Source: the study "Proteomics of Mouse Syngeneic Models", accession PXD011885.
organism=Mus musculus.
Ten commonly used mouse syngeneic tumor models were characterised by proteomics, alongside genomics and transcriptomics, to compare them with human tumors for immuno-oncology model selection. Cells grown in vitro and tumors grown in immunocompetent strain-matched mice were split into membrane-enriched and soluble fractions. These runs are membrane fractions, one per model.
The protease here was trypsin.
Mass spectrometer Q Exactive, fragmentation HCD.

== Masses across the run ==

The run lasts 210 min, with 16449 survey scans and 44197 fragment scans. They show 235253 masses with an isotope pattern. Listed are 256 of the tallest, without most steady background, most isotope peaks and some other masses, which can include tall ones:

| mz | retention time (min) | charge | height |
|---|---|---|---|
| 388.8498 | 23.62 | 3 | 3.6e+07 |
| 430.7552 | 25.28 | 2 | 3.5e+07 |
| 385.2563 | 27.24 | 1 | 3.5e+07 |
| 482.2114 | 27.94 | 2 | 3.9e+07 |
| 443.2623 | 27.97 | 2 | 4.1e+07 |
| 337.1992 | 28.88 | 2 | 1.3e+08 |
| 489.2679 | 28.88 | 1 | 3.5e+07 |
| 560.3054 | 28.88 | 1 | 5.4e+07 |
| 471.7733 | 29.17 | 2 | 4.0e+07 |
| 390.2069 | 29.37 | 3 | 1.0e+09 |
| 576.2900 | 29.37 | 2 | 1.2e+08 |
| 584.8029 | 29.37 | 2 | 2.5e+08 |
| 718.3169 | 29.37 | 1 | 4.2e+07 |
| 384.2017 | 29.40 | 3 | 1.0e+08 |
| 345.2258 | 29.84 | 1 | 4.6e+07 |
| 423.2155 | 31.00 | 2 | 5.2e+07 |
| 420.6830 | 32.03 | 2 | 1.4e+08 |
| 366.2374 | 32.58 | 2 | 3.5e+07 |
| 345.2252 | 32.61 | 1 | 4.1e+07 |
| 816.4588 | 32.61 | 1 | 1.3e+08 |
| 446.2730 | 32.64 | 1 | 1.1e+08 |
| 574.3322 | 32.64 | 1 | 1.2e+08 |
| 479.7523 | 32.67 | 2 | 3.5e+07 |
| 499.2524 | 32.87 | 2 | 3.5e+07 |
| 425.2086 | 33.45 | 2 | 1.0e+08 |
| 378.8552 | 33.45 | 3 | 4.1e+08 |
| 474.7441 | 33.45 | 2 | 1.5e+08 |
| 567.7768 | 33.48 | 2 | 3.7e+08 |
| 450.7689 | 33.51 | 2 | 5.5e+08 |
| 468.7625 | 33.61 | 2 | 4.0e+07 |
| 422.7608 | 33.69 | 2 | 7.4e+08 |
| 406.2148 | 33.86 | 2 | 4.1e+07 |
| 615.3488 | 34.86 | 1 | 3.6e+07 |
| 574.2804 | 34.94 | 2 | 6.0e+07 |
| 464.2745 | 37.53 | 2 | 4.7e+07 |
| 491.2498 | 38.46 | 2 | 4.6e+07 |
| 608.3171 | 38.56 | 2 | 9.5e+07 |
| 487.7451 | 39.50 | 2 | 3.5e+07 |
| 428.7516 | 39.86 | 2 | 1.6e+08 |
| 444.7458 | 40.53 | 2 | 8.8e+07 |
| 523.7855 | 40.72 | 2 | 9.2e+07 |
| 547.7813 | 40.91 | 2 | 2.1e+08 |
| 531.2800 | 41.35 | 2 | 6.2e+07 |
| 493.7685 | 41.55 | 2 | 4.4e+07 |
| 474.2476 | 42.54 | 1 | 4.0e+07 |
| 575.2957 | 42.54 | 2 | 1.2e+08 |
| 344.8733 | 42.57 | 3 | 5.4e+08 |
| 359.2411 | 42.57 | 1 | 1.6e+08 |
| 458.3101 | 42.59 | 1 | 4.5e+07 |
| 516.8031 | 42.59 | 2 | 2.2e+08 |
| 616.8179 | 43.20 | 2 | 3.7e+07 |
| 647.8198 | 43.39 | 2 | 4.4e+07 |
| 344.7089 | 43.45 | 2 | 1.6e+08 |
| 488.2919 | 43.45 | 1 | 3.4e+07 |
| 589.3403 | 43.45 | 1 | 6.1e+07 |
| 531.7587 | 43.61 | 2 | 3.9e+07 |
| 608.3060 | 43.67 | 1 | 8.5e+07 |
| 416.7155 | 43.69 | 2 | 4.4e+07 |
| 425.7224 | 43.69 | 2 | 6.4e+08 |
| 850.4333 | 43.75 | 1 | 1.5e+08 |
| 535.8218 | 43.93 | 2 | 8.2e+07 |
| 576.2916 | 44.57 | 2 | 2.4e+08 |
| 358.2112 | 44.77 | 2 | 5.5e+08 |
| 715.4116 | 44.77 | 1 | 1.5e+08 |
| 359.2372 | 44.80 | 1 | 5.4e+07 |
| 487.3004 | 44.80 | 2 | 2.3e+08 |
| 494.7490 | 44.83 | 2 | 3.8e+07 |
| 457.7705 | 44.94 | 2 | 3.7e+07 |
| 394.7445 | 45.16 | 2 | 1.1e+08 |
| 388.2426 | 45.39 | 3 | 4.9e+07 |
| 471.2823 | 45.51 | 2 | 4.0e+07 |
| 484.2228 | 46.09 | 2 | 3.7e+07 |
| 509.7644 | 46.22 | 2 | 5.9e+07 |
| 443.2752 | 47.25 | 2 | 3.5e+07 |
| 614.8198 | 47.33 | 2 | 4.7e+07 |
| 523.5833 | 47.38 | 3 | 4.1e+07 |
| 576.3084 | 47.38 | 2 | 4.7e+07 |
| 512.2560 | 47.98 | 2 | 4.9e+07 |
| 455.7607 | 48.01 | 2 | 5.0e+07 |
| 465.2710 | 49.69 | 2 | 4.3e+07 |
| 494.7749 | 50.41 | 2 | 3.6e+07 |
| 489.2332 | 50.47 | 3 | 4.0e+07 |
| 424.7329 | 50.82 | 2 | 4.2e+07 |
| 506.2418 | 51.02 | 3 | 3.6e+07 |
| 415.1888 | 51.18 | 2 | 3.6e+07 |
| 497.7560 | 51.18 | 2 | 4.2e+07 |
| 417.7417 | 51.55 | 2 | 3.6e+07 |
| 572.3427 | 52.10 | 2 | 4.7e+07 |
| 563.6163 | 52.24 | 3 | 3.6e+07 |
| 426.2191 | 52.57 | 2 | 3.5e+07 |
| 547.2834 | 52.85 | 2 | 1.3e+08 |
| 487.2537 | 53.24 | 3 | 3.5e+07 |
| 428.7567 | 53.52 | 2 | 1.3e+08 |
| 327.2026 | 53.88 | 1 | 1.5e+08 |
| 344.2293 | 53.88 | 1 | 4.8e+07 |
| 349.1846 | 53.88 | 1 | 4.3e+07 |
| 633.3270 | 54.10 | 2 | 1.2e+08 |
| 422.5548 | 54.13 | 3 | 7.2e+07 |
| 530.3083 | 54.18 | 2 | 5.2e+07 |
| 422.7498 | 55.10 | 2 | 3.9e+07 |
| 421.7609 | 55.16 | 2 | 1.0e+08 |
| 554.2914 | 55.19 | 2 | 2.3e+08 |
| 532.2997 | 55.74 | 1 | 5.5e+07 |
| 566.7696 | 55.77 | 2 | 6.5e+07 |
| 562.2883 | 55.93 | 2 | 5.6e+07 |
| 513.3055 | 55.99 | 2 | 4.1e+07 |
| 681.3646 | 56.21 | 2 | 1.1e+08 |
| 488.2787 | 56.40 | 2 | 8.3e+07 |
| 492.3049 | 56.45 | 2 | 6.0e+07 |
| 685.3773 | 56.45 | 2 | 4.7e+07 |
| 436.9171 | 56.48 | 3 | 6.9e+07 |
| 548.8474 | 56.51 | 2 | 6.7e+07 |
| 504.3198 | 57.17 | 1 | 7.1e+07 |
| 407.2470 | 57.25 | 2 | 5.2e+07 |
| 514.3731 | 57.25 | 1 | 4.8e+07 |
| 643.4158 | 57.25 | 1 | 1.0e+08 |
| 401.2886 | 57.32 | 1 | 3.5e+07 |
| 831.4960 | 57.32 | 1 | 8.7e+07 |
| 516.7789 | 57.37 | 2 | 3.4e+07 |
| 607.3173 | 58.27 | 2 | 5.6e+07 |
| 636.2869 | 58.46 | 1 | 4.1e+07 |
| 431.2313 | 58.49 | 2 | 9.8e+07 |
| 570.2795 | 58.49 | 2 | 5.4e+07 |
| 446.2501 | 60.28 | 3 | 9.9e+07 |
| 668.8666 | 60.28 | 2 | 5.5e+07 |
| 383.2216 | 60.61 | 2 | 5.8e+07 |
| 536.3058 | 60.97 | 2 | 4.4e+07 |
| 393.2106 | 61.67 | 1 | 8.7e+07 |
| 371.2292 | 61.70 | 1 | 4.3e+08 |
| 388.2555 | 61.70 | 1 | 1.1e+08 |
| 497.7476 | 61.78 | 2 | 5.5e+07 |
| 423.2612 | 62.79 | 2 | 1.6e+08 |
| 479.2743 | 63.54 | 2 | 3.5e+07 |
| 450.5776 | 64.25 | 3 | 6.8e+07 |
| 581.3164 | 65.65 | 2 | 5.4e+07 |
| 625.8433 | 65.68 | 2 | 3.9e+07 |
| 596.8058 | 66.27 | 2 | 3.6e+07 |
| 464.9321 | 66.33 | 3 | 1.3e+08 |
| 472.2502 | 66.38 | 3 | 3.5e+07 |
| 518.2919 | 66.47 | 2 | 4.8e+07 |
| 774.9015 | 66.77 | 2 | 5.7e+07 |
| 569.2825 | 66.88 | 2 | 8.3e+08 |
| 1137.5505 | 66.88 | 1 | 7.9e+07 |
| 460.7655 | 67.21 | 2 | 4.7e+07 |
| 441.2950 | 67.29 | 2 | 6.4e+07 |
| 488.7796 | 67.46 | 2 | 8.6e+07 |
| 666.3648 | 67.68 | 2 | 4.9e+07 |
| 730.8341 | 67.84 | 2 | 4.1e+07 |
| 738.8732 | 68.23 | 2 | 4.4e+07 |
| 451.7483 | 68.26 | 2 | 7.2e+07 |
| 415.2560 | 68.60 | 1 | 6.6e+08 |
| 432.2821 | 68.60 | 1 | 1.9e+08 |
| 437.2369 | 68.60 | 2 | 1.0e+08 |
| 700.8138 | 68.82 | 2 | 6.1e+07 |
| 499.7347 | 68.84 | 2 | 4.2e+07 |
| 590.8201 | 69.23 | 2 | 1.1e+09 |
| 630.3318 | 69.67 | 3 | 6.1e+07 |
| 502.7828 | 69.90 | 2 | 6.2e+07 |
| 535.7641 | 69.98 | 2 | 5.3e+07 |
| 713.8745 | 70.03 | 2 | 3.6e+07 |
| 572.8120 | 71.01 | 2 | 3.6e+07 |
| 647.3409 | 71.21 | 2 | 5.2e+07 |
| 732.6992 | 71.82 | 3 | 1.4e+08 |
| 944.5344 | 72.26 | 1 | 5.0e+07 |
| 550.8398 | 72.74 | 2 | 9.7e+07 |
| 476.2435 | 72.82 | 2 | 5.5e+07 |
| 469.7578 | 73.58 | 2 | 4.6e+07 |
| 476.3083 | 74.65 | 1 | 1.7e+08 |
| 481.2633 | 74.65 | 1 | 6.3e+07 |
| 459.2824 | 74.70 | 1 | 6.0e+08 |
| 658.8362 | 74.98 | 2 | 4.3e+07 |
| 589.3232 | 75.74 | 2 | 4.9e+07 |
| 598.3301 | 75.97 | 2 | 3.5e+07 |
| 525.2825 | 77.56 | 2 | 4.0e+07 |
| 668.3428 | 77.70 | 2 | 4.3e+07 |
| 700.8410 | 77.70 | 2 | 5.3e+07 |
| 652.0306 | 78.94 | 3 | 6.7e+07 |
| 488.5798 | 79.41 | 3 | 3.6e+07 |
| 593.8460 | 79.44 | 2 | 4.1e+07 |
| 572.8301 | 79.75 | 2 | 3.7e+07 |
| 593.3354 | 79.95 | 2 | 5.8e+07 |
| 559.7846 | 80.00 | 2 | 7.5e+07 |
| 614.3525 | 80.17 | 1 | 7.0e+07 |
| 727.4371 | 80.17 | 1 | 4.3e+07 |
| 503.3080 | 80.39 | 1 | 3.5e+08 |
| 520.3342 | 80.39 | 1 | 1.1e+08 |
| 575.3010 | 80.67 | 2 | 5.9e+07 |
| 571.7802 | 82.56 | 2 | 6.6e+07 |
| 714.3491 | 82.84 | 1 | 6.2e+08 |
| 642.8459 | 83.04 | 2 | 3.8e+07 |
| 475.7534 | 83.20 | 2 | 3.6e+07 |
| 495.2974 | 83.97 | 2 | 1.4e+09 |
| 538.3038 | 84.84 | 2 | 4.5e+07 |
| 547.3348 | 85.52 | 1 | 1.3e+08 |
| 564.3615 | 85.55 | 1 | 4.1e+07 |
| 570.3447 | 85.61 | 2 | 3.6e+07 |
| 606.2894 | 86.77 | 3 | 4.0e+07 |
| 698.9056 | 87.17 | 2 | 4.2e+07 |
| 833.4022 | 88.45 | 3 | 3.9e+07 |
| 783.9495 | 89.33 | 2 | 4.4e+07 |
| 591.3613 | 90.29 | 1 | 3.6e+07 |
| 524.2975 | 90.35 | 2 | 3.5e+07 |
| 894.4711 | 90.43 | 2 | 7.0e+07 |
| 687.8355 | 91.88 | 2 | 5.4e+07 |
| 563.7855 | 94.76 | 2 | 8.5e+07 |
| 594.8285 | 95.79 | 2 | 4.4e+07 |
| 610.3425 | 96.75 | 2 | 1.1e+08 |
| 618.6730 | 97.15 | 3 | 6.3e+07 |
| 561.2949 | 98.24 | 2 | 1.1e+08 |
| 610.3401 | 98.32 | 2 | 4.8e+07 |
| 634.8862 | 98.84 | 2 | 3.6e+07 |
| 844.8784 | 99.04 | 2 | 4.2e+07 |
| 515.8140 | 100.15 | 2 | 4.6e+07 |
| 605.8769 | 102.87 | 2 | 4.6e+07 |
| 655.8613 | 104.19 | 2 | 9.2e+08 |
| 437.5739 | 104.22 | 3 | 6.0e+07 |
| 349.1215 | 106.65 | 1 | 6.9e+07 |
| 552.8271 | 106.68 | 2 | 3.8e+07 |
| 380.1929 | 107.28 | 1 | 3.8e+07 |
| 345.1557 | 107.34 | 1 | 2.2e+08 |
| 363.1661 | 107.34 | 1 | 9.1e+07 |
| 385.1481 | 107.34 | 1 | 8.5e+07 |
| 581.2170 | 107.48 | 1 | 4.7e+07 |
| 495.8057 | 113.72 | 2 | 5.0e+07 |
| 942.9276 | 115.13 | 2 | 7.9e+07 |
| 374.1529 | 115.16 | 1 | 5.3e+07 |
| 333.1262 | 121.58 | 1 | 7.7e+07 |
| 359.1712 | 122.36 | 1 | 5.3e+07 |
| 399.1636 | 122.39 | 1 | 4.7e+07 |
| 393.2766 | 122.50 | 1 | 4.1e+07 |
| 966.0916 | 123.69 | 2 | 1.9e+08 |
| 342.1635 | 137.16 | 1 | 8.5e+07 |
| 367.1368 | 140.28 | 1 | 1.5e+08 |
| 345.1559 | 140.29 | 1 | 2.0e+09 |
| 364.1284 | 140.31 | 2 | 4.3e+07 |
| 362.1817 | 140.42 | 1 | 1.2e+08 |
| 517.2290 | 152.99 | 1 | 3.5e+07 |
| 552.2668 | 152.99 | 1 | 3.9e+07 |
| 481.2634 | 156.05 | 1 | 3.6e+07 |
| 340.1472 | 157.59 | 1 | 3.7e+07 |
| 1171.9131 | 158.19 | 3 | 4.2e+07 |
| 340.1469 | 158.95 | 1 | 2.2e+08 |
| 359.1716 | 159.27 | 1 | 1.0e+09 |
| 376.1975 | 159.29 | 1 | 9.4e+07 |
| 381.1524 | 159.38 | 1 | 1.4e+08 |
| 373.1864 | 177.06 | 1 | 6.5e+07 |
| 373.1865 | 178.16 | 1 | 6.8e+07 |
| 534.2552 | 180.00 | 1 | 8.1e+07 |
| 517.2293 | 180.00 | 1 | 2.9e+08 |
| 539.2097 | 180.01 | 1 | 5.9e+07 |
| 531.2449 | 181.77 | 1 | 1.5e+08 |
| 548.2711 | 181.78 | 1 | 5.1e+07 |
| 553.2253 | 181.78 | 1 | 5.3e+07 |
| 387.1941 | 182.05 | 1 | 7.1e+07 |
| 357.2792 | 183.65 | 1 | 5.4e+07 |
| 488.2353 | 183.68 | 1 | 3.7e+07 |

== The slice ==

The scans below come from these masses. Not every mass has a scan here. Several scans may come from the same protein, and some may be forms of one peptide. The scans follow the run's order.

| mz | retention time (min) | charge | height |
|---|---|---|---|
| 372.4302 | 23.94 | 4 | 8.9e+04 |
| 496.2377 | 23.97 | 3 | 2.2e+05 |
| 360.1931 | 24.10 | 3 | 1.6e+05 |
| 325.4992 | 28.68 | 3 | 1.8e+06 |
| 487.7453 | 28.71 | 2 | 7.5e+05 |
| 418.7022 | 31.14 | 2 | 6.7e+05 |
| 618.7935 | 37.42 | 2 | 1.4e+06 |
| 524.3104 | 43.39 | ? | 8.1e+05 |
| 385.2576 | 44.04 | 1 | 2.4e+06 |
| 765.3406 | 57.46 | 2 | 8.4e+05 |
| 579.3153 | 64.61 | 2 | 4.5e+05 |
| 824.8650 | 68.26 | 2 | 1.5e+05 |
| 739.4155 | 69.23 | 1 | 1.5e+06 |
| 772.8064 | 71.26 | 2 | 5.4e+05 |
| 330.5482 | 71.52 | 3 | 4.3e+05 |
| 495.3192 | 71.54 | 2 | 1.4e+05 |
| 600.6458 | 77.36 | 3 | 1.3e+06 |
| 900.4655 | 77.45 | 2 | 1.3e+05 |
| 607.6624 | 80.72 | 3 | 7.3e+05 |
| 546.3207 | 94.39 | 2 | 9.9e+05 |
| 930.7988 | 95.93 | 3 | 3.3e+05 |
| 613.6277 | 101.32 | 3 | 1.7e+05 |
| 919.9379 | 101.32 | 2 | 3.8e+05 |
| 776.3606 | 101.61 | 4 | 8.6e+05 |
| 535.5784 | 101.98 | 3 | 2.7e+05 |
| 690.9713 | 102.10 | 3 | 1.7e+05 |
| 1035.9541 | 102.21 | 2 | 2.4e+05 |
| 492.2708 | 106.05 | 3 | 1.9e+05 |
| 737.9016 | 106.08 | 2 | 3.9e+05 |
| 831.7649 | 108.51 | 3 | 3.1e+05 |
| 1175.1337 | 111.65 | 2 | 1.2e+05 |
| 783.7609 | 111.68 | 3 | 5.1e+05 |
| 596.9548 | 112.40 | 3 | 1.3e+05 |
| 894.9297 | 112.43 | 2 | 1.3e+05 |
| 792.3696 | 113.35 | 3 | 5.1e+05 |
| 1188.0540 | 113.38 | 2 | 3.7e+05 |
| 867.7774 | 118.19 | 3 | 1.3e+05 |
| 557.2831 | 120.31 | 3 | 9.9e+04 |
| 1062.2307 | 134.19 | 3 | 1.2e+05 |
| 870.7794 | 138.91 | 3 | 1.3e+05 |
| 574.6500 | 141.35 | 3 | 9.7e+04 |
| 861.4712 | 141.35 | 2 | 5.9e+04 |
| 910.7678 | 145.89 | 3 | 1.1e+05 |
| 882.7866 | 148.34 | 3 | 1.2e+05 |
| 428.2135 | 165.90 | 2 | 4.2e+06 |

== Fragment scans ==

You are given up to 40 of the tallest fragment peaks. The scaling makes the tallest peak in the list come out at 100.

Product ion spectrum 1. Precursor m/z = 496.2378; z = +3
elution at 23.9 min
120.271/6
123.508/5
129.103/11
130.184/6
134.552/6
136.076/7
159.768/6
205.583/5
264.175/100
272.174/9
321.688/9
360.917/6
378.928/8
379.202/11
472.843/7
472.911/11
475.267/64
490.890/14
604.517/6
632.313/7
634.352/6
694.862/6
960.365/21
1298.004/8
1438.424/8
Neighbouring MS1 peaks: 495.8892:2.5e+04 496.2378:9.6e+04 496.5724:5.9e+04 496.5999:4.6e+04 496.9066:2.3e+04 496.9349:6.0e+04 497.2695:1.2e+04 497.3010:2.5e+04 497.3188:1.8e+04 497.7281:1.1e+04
Top candidate: RNNTEDDDVRPR
Conf.: highly likely, 90%
What each peak is: 264.175 y4²⁺, 272.174 y2, 321.688 y5²⁺, 379.202 y6²⁺, 960.365 b8

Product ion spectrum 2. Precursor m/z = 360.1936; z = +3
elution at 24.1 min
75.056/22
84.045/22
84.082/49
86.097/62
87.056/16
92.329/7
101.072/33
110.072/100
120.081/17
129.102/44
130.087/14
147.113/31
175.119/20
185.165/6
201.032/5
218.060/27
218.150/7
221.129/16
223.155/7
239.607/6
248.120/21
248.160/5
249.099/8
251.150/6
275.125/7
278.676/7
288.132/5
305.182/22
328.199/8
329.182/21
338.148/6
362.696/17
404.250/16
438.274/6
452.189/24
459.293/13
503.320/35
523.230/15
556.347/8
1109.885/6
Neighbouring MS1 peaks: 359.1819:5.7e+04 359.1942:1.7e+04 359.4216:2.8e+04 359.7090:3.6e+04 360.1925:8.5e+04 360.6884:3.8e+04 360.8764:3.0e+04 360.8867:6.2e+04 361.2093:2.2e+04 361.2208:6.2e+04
Top candidate: AEHNAPLQAK
Conf.: almost certain, 99%
What each peak is: 84.045 imm. E-H2O, 84.082 imm. K-NH3, 86.097 imm. L/I, 87.056 imm. N, 101.072 imm. Q, 110.072 imm. H, 129.102 y1-H2O, 130.087 y1-NH3, 147.113 y1, 218.150 y2, 278.676 y5²⁺, 328.199 y3-H2O, 329.182 y3-NH3, 338.148 b3, 452.189 b4, 459.293 y4, 523.230 b5, 556.347 y5

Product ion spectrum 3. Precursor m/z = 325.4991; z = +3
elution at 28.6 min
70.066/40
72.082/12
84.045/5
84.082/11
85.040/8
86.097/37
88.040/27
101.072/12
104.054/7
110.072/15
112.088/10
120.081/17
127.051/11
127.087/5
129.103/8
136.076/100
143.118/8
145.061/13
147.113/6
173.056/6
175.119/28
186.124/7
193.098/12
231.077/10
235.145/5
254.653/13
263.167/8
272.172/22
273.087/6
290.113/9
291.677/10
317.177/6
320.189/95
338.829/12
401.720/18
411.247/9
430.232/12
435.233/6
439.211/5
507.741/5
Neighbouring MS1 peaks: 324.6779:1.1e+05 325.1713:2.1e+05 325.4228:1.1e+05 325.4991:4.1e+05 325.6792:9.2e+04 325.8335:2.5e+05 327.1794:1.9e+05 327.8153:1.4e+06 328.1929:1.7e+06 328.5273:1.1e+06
Top candidate: DGYGGPPRR
Conf.: almost certain, 99%
What each peak is: 70.066 imm. P, 88.040 a1, 112.088 imm. R-NH3, 136.076 imm. Y, 145.061 a2, 173.056 b2, 175.119 y1, 254.653 y4-NH3²⁺, 263.167 y4²⁺, 291.677 y5²⁺, 320.189 y6²⁺, 401.720 y7²⁺, 411.247 y3-NH3, 430.232 y8²⁺

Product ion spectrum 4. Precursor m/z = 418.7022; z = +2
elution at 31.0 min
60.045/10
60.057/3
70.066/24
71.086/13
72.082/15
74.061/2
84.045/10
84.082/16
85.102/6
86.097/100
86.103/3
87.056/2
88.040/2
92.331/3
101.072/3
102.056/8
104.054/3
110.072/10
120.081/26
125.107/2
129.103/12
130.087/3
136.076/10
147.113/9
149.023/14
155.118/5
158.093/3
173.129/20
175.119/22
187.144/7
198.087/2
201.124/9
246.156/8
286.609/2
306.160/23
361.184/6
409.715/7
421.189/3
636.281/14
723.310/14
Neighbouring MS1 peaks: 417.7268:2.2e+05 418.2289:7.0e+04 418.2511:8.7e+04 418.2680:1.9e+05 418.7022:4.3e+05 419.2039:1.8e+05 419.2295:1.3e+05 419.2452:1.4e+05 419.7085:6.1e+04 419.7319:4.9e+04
Top candidate: LSSQDMR
Conf.: almost certain, 98%
What each peak is: 60.045 imm. S, 84.045 imm. Q-NH3, 86.097 imm. L/I, 88.040 imm. D, 101.072 imm. Q, 104.054 imm. M, 158.093 y1-NH3, 173.129 a2, 175.119 y1, 201.124 b2, 306.160 y2, 421.189 y3, 636.281 y5, 723.310 y6

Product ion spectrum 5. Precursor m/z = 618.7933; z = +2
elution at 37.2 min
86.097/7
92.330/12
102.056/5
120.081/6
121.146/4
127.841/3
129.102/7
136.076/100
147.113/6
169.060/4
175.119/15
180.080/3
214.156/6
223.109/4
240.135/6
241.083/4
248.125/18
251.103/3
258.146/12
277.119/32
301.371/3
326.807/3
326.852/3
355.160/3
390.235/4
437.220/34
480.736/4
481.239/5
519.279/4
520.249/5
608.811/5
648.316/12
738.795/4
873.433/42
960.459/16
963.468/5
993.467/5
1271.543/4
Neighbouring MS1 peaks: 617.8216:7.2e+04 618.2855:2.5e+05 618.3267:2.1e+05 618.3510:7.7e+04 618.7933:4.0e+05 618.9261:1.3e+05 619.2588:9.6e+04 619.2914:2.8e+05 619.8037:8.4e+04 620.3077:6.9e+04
Top candidate: (ac)-AYSPQEEKDK
Conf.: almost certain, 99%
What each peak is: 102.056 imm. E, 129.102 y1-H2O, 136.076 imm. Y, 147.113 y1, 223.109 internal-YS-CO, 240.135 internal-EK-H2O, 251.103 internal-YS, 258.146 internal-EK, 277.119 b2, 355.160 internal-PQE, 390.235 y3, 437.220 y7²⁺, 480.736 y8²⁺, 481.239 y8²⁺ iso1, 519.279 y4, 648.316 y5, 873.433 y7, 960.459 y8

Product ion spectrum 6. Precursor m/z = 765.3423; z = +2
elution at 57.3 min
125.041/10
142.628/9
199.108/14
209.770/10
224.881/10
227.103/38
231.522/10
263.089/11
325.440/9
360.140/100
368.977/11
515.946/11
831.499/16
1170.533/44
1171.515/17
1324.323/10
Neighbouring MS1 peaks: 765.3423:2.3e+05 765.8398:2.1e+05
Top candidate: IYHGNC(cam)NTPIPED
Conf.: about even, 60%
What each peak is: 199.108 internal-TP, 227.103 internal-PE, 263.089 y2, 360.140 y3, 1170.533 b10

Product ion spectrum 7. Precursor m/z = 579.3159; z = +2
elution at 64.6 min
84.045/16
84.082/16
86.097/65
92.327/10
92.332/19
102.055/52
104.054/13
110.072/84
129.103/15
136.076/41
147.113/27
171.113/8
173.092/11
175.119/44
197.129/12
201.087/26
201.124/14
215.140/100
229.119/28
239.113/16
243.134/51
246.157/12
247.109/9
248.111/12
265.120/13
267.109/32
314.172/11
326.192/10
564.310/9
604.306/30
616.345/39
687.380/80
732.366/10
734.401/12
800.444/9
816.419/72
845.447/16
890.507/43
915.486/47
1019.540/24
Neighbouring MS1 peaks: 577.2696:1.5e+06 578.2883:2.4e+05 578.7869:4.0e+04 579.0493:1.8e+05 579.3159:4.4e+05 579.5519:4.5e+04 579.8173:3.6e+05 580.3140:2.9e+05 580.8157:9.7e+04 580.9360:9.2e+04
Top candidate: ELVEAQELAR
Conf.: almost certain, 99%
What each peak is: 84.045 imm. E-H2O, 86.097 imm. L/I, 102.055 a1, 173.092 internal-EA-CO, 175.119 y1, 201.087 internal-EA, 201.124 internal-VE-CO, 215.140 a2, 229.119 internal-VE, 243.134 b2, 246.157 y2, 314.172 internal-ELA, 616.345 y5, 687.380 y6, 816.419 y7, 915.486 y8

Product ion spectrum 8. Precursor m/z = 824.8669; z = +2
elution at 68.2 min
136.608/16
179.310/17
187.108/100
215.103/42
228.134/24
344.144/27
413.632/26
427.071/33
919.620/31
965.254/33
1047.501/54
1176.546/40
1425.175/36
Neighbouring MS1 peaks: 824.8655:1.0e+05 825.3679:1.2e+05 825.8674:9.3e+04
Top candidate: DVEEEDDTGGINLDK
Conf.: highly likely, 90%
What each peak is: 187.108 a2, 215.103 b2, 228.134 internal-IN, 344.144 b3, 1047.501 y10, 1176.546 y11

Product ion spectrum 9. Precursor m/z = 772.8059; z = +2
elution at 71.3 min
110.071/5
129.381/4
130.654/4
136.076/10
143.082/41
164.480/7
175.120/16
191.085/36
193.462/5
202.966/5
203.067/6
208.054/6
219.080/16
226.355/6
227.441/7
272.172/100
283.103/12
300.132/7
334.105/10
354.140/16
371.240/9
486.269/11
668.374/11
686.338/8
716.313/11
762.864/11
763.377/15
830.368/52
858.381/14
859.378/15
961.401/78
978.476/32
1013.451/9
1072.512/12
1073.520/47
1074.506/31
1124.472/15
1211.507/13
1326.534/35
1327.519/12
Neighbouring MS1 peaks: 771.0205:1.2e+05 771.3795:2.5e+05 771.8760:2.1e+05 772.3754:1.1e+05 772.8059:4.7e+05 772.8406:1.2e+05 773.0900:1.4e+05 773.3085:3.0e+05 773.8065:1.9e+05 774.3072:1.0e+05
Top candidate: SMDSYMNDDDVPR
Conf.: almost certain, 99%
What each peak is: 136.076 imm. Y, 175.120 y1, 191.085 a2, 203.067 internal-DS, 219.080 b2, 272.172 y2, 334.105 b3, 371.240 y3, 486.269 y4, 716.313 y6, 830.368 y7, 961.401 y8, 1124.472 y9, 1211.507 y10, 1326.534 y11

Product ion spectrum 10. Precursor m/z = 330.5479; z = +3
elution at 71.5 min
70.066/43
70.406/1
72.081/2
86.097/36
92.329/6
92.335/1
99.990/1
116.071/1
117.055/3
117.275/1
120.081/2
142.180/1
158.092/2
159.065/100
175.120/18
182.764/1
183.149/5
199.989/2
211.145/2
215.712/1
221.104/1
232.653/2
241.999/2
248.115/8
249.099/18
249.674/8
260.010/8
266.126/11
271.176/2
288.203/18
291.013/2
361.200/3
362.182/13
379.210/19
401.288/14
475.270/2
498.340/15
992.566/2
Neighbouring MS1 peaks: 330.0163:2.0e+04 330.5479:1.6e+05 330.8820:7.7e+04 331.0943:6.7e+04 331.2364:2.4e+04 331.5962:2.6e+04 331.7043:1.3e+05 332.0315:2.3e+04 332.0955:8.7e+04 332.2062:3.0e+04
Top candidate: QHLLPLLR
Conf.: almost certain, 99%
What each peak is: 70.066 imm. P, 86.097 imm. L/I, 158.092 y1-NH3, 175.120 y1, 183.149 internal-LP-CO, 211.145 internal-LP, 248.115 b2-H2O, 249.099 b2-NH3, 249.674 y4²⁺, 266.126 b2, 271.176 y2-NH3, 288.203 y2, 361.200 b3-H2O, 362.182 b3-NH3, 379.210 b3, 401.288 y3, 475.270 b4-NH3, 498.340 y4

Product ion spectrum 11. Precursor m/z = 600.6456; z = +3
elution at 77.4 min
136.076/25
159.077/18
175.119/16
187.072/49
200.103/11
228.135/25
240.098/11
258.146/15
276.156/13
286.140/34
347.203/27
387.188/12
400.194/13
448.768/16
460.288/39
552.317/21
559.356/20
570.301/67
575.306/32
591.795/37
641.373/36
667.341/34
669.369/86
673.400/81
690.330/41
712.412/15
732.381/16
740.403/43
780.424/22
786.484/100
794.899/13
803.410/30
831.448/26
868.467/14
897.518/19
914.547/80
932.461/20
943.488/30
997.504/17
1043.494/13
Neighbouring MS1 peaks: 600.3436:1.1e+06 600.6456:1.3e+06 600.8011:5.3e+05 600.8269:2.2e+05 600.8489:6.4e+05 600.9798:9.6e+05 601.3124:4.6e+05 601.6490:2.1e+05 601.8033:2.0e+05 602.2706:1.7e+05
Top candidate: RENLGVAQEIDGLEEK
Conf.: almost certain, 99%
What each peak is: 228.135 internal-GVA, 258.146 y2-H2O, 276.156 y2, 286.140 internal-IDG, 387.188 y3-H2O, 400.194 b3, 570.301 b5, 575.306 y5, 641.373 a6, 669.369 b6, 690.330 y6, 712.412 a7, 740.403 b7, 803.410 y7, 868.467 b8, 932.461 y8, 997.504 b9, 1043.494 y9-NH3

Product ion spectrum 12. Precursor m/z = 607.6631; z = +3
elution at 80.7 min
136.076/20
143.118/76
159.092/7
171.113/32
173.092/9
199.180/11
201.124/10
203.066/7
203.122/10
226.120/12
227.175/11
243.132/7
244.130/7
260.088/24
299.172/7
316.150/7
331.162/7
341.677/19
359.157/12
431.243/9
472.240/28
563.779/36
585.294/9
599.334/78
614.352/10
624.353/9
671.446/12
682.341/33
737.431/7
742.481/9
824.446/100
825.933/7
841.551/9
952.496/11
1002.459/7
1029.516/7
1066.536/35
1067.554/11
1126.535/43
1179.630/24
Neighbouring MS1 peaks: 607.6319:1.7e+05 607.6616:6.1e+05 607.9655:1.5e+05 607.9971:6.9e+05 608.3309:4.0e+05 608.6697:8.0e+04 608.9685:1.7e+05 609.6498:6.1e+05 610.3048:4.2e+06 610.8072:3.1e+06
Top candidate: GLSGDVLINGAPQPAHFK
Conf.: highly likely, 90%
What each peak is: 143.118 a2, 171.113 b2, 199.180 internal-LI-CO, 201.124 internal-LS, 226.120 internal-PQ, 227.175 internal-LI, 243.132 y4-NH3²⁺, 260.088 internal-SGD, 359.157 internal-SGDV, 431.243 y3, 599.334 y5, 737.431 b8-H2O, 824.446 y7, 825.933 y16²⁺, 952.496 y9, 1066.536 y10, 1179.630 y11

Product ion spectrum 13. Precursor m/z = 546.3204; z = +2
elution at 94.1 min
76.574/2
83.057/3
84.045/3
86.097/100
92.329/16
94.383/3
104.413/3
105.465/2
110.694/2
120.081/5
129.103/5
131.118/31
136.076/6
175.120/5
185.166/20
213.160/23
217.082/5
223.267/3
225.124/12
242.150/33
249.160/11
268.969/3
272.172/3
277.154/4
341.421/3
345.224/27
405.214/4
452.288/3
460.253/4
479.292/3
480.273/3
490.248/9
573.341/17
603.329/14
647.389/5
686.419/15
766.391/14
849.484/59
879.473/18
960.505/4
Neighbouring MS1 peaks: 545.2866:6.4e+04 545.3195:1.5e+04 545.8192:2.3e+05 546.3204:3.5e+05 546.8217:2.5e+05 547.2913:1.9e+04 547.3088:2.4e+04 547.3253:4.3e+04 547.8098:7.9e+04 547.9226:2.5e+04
Top candidate: VLLYLMSPR
Conf.: highly likely, 95%
What each peak is: 86.097 imm. L/I, 136.076 imm. Y, 175.120 y1, 185.166 a2, 213.160 b2, 249.160 internal-LY-CO, 272.172 y2, 277.154 internal-LY, 490.248 y4, 603.329 y5, 766.391 y6, 879.473 y7
Apparently also in the isolation window: LQYLIDLGR (2+, m/z 545.82): 242.150 b2, 345.224 y3, 405.214 b3, 460.253 y4, 686.419 y6, 849.484 y7

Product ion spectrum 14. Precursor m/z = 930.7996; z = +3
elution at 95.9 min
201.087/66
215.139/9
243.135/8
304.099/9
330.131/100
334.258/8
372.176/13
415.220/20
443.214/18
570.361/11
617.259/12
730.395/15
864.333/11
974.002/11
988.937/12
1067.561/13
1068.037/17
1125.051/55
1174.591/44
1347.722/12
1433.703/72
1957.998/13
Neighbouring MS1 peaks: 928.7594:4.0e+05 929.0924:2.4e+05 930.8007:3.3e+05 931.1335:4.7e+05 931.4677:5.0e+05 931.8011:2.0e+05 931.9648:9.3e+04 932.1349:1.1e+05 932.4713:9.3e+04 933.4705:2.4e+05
Top candidate: AEEIVN(deam)GMIEAAKPVYTQDC(cam)PLAAAK
Conf.: more likely than not, 75%
What each peak is: 201.087 b2, 215.139 internal-EI-CO, 243.135 internal-EI, 330.131 b3, 372.176 internal-EEI, 415.220 a4, 443.214 b4, 570.361 y6, 730.395 y7, 1125.051 y21²⁺, 1174.591 y22²⁺, 1433.703 y13

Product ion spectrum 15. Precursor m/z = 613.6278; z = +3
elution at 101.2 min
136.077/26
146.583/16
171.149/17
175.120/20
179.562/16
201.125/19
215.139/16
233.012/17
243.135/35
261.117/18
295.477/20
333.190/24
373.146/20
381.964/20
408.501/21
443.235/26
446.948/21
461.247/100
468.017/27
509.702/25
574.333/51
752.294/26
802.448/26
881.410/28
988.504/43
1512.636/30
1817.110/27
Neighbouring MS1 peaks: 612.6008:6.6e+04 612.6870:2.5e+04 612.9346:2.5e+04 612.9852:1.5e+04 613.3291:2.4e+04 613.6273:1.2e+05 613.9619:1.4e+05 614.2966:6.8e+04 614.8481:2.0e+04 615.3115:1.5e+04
Top candidate: IEYADC(cam)VGEDLLQASR
Conf.: almost certain, 99%
What each peak is: 136.077 imm. Y, 175.120 y1, 215.139 a2, 243.135 b2, 333.190 y3, 443.235 y4-H2O, 461.247 y4, 574.333 y5, 752.294 b6, 802.448 y7, 988.504 y9

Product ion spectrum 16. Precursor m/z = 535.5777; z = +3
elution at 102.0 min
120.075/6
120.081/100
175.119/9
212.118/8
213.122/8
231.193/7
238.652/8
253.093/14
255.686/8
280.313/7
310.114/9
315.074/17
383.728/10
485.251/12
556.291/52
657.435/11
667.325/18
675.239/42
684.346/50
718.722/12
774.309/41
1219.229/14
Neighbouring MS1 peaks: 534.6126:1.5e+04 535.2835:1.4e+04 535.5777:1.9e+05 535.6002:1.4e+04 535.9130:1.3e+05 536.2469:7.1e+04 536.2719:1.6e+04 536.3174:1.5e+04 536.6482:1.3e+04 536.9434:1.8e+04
Top candidate: DHGYSDVFQAYFR
Conf.: almost certain, 99%
What each peak is: 120.081 imm. F, 175.119 y1, 253.093 b2, 310.114 b3, 485.251 y3, 556.291 y4, 667.325 y5-NH3, 675.239 b6, 684.346 y5, 774.309 b7

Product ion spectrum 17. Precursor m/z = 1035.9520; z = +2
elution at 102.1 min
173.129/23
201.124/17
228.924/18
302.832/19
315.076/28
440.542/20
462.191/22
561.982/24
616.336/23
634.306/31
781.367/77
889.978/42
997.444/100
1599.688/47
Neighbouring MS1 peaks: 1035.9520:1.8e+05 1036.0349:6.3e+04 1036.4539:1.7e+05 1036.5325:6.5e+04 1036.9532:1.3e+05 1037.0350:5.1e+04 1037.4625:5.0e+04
Top candidate: SLGDVDDGDTVTDFMAQER
Conf.: highly likely, 90%
What each peak is: 173.129 a2, 201.124 b2, 634.306 y5, 781.367 y6, 997.444 y8, 1599.688 y14

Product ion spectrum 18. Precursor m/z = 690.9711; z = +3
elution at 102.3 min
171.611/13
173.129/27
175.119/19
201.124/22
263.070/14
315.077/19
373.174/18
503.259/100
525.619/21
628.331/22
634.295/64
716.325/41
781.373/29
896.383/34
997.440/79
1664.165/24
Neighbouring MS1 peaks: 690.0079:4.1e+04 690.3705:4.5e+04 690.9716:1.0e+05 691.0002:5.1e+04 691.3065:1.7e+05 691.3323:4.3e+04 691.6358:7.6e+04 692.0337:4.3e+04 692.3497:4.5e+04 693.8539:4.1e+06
Same neutral mass as scan 17, at another charge and at about the same time. Recurring here: that scan's b2, y5, y6 and y8.
Top candidate: SLGDVDDGDTVTDFMAQER
Conf.: highly likely, 90%
What each peak is: 173.129 a2, 175.119 y1, 201.124 b2, 373.174 b4, 503.259 y4, 634.295 y5, 781.373 y6, 896.383 y7, 997.440 y8

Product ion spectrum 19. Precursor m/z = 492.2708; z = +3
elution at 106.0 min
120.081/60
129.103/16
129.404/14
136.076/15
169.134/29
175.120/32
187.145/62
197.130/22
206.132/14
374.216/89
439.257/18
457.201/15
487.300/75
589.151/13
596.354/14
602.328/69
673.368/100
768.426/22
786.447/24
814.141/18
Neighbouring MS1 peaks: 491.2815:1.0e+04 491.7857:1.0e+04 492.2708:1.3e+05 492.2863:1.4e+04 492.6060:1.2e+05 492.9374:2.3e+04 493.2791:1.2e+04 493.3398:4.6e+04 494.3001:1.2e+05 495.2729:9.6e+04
Top candidate: EYLSPVLADLAQR
Conf.: almost certain, 99%
What each peak is: 136.076 imm. Y, 169.134 internal-PV-CO, 175.120 y1, 197.130 internal-PV, 374.216 y3, 487.300 y4, 602.328 y5, 673.368 y6, 786.447 y7

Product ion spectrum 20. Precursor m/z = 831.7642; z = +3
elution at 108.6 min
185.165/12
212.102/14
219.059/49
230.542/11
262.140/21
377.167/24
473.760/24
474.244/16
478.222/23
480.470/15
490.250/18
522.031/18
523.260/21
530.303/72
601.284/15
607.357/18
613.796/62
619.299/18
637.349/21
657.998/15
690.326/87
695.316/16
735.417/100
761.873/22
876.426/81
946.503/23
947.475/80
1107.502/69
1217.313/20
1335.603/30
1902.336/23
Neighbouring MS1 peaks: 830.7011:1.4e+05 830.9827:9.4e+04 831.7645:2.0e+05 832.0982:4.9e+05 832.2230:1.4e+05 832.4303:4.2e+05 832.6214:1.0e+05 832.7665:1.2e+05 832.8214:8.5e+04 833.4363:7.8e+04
Top candidate: IVSGHLQPNLVDLC(cam)ASVAELDDK
Conf.: almost certain, 99%
What each peak is: 185.165 a2, 212.102 internal-PN, 262.140 y2, 377.167 y3, 473.760 b9²⁺, 474.244 y9²⁺, 490.250 y4, 530.303 b10²⁺, 601.284 y5-H2O, 607.357 b6, 619.299 y5, 637.349 b12²⁺, 690.326 y6, 735.417 b7, 876.426 y8, 946.503 b9, 947.475 y9, 1107.502 y10, 1335.603 y12

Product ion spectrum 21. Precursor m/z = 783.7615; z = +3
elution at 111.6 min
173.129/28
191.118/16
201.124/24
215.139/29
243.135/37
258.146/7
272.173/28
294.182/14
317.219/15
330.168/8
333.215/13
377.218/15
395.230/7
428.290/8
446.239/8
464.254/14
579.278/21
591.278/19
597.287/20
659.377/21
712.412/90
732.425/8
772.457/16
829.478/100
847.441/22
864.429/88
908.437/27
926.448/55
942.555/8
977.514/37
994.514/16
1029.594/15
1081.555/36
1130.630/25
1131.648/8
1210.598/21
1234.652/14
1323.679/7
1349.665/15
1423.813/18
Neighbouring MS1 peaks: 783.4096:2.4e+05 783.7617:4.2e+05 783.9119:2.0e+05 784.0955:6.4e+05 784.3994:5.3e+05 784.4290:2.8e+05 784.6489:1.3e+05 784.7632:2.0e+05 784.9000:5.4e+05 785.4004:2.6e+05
Top candidate: TVEPPESSVPPVTSIGIDNLGLK
Conf.: highly likely, 90%
What each peak is: 173.129 a2, 201.124 b2, 258.146 internal-SIG, 294.182 internal-VPP, 317.219 y3, 330.168 b3, 395.230 internal-PPVT, 597.287 internal-PPESSV, 659.377 y6, 712.412 y14²⁺, 772.457 y7, 829.478 y8, 908.437 b9-H2O, 926.448 b9, 942.555 y9, 1029.594 y10, 1423.813 y14
Apparently also in the isolation window: AFDSGIIPMEFVNK (2+, m/z 784.40): 591.278 b6, 864.429 y7, 977.514 y8, 1234.652 y11

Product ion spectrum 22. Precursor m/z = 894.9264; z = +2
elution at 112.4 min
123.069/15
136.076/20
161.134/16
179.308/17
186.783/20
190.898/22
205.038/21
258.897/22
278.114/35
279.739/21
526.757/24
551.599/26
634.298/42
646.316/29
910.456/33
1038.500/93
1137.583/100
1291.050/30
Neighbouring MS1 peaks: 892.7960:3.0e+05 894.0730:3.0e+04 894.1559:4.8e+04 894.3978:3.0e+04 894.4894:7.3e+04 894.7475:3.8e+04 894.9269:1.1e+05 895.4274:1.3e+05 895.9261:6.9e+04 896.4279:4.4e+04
Top candidate: YNC(cam)TIVQYIGELC(cam)R
Conf.: highly likely, 90%
What each peak is: 136.076 imm. Y, 278.114 b2, 634.298 y5, 910.456 y7, 1038.500 y8, 1137.583 y9

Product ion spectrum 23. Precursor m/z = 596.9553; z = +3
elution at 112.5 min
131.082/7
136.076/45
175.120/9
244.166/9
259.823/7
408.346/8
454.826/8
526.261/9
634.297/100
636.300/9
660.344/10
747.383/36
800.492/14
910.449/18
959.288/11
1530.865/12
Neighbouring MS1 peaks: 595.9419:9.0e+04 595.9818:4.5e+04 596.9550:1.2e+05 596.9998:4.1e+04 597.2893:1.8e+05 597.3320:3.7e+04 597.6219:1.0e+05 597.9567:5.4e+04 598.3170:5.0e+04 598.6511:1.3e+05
Top candidate: YNC(cam)TIVQYIGELC(cam)R
Conf.: highly likely, 90%
What each peak is: 136.076 imm. Y, 175.120 y1, 634.297 y5, 747.383 y6, 910.449 y7

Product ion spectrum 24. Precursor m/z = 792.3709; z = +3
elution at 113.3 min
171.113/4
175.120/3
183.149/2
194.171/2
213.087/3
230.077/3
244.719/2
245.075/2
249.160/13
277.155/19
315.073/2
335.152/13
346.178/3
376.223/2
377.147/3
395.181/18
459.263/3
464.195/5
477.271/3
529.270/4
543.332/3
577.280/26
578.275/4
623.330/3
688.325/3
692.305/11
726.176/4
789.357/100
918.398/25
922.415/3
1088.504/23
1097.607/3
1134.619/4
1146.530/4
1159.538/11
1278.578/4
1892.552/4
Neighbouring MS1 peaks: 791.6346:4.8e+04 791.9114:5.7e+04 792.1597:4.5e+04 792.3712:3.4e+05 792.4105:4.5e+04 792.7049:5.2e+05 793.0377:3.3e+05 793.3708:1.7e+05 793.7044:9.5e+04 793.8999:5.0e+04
Top candidate: LYVTYFGGDEAAGLEPDLEC(cam)R
Conf.: almost certain, 99%
What each peak is: 171.113 internal-GL, 175.120 y1, 213.087 internal-PD, 230.077 internal-GGD, 245.075 internal-DE, 249.160 a2, 277.155 b2, 335.152 y2, 376.223 b3, 377.147 internal-FGGD, 395.181 y6²⁺, 459.263 b4-H2O, 464.195 y3, 477.271 b4, 577.280 y4, 692.305 y5, 789.357 y6, 918.398 y7, 1088.504 y9, 1159.538 y10

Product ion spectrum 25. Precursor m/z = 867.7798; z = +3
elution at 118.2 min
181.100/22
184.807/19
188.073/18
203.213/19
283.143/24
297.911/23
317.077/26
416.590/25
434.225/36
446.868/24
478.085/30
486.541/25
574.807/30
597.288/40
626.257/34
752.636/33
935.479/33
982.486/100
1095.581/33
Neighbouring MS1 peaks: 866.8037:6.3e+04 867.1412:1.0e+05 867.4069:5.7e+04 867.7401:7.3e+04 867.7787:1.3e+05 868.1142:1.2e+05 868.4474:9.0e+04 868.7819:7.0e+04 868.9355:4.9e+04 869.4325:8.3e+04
Top candidate: GEKPVIENLSEFYINSAIYGETK
Conf.: about even, 60%
What each peak is: 434.225 y4, 597.288 y5, 982.486 y9, 1095.581 y10

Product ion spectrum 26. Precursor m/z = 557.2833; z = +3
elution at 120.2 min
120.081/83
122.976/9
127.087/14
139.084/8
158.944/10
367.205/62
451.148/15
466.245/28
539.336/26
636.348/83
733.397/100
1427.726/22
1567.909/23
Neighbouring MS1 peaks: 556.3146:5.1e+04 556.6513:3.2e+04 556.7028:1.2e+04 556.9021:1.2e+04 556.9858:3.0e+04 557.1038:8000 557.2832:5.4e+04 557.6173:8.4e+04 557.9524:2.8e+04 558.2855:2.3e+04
Top candidate: LMSELESFPGLFSGR
Conf.: about even, 60%
What each peak is: 120.081 imm. F, 367.205 y7²⁺, 466.245 y4, 636.348 y6, 733.397 y7

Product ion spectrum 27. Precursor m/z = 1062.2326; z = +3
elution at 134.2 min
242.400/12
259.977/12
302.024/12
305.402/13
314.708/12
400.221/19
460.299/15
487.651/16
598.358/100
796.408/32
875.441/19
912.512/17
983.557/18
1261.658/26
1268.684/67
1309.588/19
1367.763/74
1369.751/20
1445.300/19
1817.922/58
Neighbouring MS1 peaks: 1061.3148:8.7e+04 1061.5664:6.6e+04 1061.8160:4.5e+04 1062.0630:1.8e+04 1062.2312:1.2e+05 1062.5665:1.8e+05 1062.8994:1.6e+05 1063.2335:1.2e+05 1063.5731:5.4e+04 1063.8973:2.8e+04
Top candidate: REAESLLLAGVEVPEPVFFC(cam)TIEPPSVAK
Conf.: highly likely, 90%
What each peak is: 400.221 b7²⁺, 598.358 y6, 796.408 y14²⁺, 912.512 b8, 983.557 b9, 1268.684 b12, 1367.763 b13, 1817.922 y16

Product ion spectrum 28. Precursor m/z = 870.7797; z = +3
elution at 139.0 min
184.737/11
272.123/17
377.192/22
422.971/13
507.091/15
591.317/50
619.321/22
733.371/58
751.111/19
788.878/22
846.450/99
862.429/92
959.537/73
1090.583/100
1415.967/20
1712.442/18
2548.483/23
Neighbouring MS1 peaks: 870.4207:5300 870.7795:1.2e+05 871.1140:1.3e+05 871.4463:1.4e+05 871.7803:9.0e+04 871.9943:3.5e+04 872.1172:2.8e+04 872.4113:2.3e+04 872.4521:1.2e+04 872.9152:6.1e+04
Top candidate: VGDPPPEGLPGFNSGVMLLNLEAMR
Conf.: highly likely, 90%
What each peak is: 272.123 b3, 377.192 y3, 619.321 y5, 733.371 y6, 846.450 y7, 862.429 b9, 959.537 y8, 1090.583 y9

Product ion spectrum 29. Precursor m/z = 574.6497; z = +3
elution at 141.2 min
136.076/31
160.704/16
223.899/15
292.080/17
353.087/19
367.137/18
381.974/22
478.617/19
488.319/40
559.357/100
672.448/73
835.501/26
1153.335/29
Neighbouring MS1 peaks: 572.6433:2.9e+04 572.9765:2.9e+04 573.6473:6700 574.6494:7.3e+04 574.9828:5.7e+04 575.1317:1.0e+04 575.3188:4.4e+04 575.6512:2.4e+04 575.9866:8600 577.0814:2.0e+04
Top candidate: TNDQMVVVYLASLIR
Conf.: highly likely, 90%
What each peak is: 136.076 imm. Y, 488.319 y4, 559.357 y5, 672.448 y6, 835.501 y7

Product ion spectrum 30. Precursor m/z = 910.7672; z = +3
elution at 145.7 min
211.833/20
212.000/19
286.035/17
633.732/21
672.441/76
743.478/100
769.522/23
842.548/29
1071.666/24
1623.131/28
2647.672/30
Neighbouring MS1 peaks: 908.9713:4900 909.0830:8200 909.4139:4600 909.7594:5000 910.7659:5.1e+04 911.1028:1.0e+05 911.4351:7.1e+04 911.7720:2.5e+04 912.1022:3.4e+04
Top candidate: YNYQSDSSGSYVFEC(cam)TVATVLALR
Conf.: about even, 60%
What each peak is: 672.441 y6, 743.478 y7, 842.548 y8

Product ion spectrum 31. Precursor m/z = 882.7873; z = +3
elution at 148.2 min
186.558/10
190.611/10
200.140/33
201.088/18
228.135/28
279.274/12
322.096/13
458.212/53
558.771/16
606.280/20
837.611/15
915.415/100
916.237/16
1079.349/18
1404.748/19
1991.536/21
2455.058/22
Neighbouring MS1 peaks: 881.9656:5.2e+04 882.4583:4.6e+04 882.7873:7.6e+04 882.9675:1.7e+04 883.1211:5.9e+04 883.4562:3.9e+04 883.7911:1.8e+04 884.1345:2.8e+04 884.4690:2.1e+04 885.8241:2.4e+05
Top candidate: EALLSC(cam)LLFVLSQQQPPDSGEASR via the M+1 peak
Conf.: about even, 60%
What each peak is: 201.088 b2, 458.212 y9²⁺, 606.280 y6, 915.415 y9

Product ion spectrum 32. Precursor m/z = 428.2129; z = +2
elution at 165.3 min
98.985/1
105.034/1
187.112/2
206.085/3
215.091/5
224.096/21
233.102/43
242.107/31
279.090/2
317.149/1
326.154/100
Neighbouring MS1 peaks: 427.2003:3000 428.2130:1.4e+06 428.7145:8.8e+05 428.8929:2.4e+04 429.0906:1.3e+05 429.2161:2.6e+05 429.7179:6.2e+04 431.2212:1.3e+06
Top candidate: RSFC(cam)TGK
Conf.: about even, 60%
What each peak is: none made

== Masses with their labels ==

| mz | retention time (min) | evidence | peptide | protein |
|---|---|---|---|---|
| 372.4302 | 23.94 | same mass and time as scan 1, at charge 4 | RNNTEDDDVRPR | Ddx10 |
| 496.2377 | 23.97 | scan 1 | RNNTEDDDVRPR | Ddx10 |
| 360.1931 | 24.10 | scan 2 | AEHNAPLQAK | Xxylt1 |
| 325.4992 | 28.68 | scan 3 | DGYGGPPRR | Rbmx |
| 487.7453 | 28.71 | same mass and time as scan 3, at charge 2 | DGYGGPPRR | Rbmx |
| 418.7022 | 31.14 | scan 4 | LSSQDMR | Mymx |
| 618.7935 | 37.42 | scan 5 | (ac)-AYSPQEEKDK | Expressed sequence AU015836 (B1ASY6) |
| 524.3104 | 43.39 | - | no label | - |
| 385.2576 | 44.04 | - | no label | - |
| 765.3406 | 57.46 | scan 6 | IYHGNC(cam)NTPIPED (uncertain) | Xxylt1, if the peptide is right |
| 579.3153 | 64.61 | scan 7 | ELVEAQELAR | Slmap |
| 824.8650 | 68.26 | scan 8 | DVEEEDDTGGINLDK | Ddx10 |
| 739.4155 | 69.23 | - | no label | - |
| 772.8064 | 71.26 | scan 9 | SMDSYMNDDDVPR | Cdca7 |
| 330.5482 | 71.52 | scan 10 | QHLLPLLR | Mymx |
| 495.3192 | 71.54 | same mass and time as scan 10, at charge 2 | QHLLPLLR | Mymx |
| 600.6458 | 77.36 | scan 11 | RENLGVAQEIDGLEEK | Ccdc167 |
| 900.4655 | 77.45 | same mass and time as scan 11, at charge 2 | RENLGVAQEIDGLEEK | Ccdc167 |
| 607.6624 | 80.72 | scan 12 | GLSGDVLINGAPQPAHFK | Abcg2 |
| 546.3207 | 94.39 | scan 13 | VLLYLMSPR | Pum3 |
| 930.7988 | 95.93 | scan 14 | AEEIVN(deam)GMIEAAKPVYTQDC(cam)PLAAAK (uncertain) | Aars1, if the peptide is right |
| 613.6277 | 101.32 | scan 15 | IEYADC(cam)VGEDLLQASR | Gfm2 |
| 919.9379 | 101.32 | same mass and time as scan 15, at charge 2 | IEYADC(cam)VGEDLLQASR | Gfm2 |
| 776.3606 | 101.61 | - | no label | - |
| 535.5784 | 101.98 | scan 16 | DHGYSDVFQAYFR | Xxylt1 |
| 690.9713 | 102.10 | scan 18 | SLGDVDDGDTVTDFMAQER | Gfm2 |
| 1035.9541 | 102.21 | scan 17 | SLGDVDDGDTVTDFMAQER | Gfm2 |
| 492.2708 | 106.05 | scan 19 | EYLSPVLADLAQR | Gfm2 |
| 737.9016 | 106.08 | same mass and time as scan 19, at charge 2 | EYLSPVLADLAQR | Gfm2 |
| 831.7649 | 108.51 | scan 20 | IVSGHLQPNLVDLC(cam)ASVAELDDK | Nup93 |
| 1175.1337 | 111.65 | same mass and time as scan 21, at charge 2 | TVEPPESSVPPVTSIGIDNLGLK | Slc35f2 |
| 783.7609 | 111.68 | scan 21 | TVEPPESSVPPVTSIGIDNLGLK | Slc35f2 |
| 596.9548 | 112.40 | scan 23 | YNC(cam)TIVQYIGELC(cam)R | Slc27a4 |
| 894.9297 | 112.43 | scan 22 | YNC(cam)TIVQYIGELC(cam)R | Slc27a4 |
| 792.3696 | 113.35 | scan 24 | LYVTYFGGDEAAGLEPDLEC(cam)R | Aars1 |
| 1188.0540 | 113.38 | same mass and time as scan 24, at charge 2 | LYVTYFGGDEAAGLEPDLEC(cam)R | Aars1 |
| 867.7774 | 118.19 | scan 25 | GEKPVIENLSEFYINSAIYGETK (uncertain) | Abcg2, if the peptide is right |
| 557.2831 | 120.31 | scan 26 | LMSELESFPGLFSGR (uncertain) | Cdca7, if the peptide is right |
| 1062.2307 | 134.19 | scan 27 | REAESLLLAGVEVPEPVFFC(cam)TIEPPSVAK | Gfm2 |
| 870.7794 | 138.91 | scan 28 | VGDPPPEGLPGFNSGVMLLNLEAMR | Xxylt1 |
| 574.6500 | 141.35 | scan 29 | TNDQMVVVYLASLIR | Psmd7 |
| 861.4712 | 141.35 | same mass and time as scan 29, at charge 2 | TNDQMVVVYLASLIR | Psmd7 |
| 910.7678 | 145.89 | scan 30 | YNYQSDSSGSYVFEC(cam)TVATVLALR (uncertain) | Aars1, if the peptide is right |
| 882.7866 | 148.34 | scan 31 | EALLSC(cam)LLFVLSQQQPPDSGEASR via the M+1 peak (uncertain) | Mymx, if the peptide is right |
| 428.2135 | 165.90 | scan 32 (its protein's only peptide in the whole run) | RSFC(cam)TGK (uncertain) | Als2, if the peptide is right (rests on one peptide) |

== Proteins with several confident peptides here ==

- Scans 1 and 8: 2 peptides of Probable ATP-dependent RNA helicase DDX10 (Ddx10, Q80Y44). These scans cover residues 713-727 and 828-839 of its 875 residues.
- Scans 2, 16 and 28: 3 peptides of Xyloside xylosyltransferase 1 (Xxylt1, Q3U4G3). These scans cover residues 107-116, 276-300 and 361-373 of its 392 residues. Scan 6 may belong here too.
- Scans 4 and 10: 2 peptides of Protein myomixer (Mymx, Q2Q5T5). These scans cover residues 27-34 and 40-46 of its 84 residues. Scan 31 may belong here too.
- Scans 15, 17, 18, 19 and 27: 4 peptides of Ribosome-releasing factor 2, mitochondrial (Gfm2, Q8R2Q4). These scans cover residues 99-117, 472-500, 606-621 and 696-708 of its 779 residues.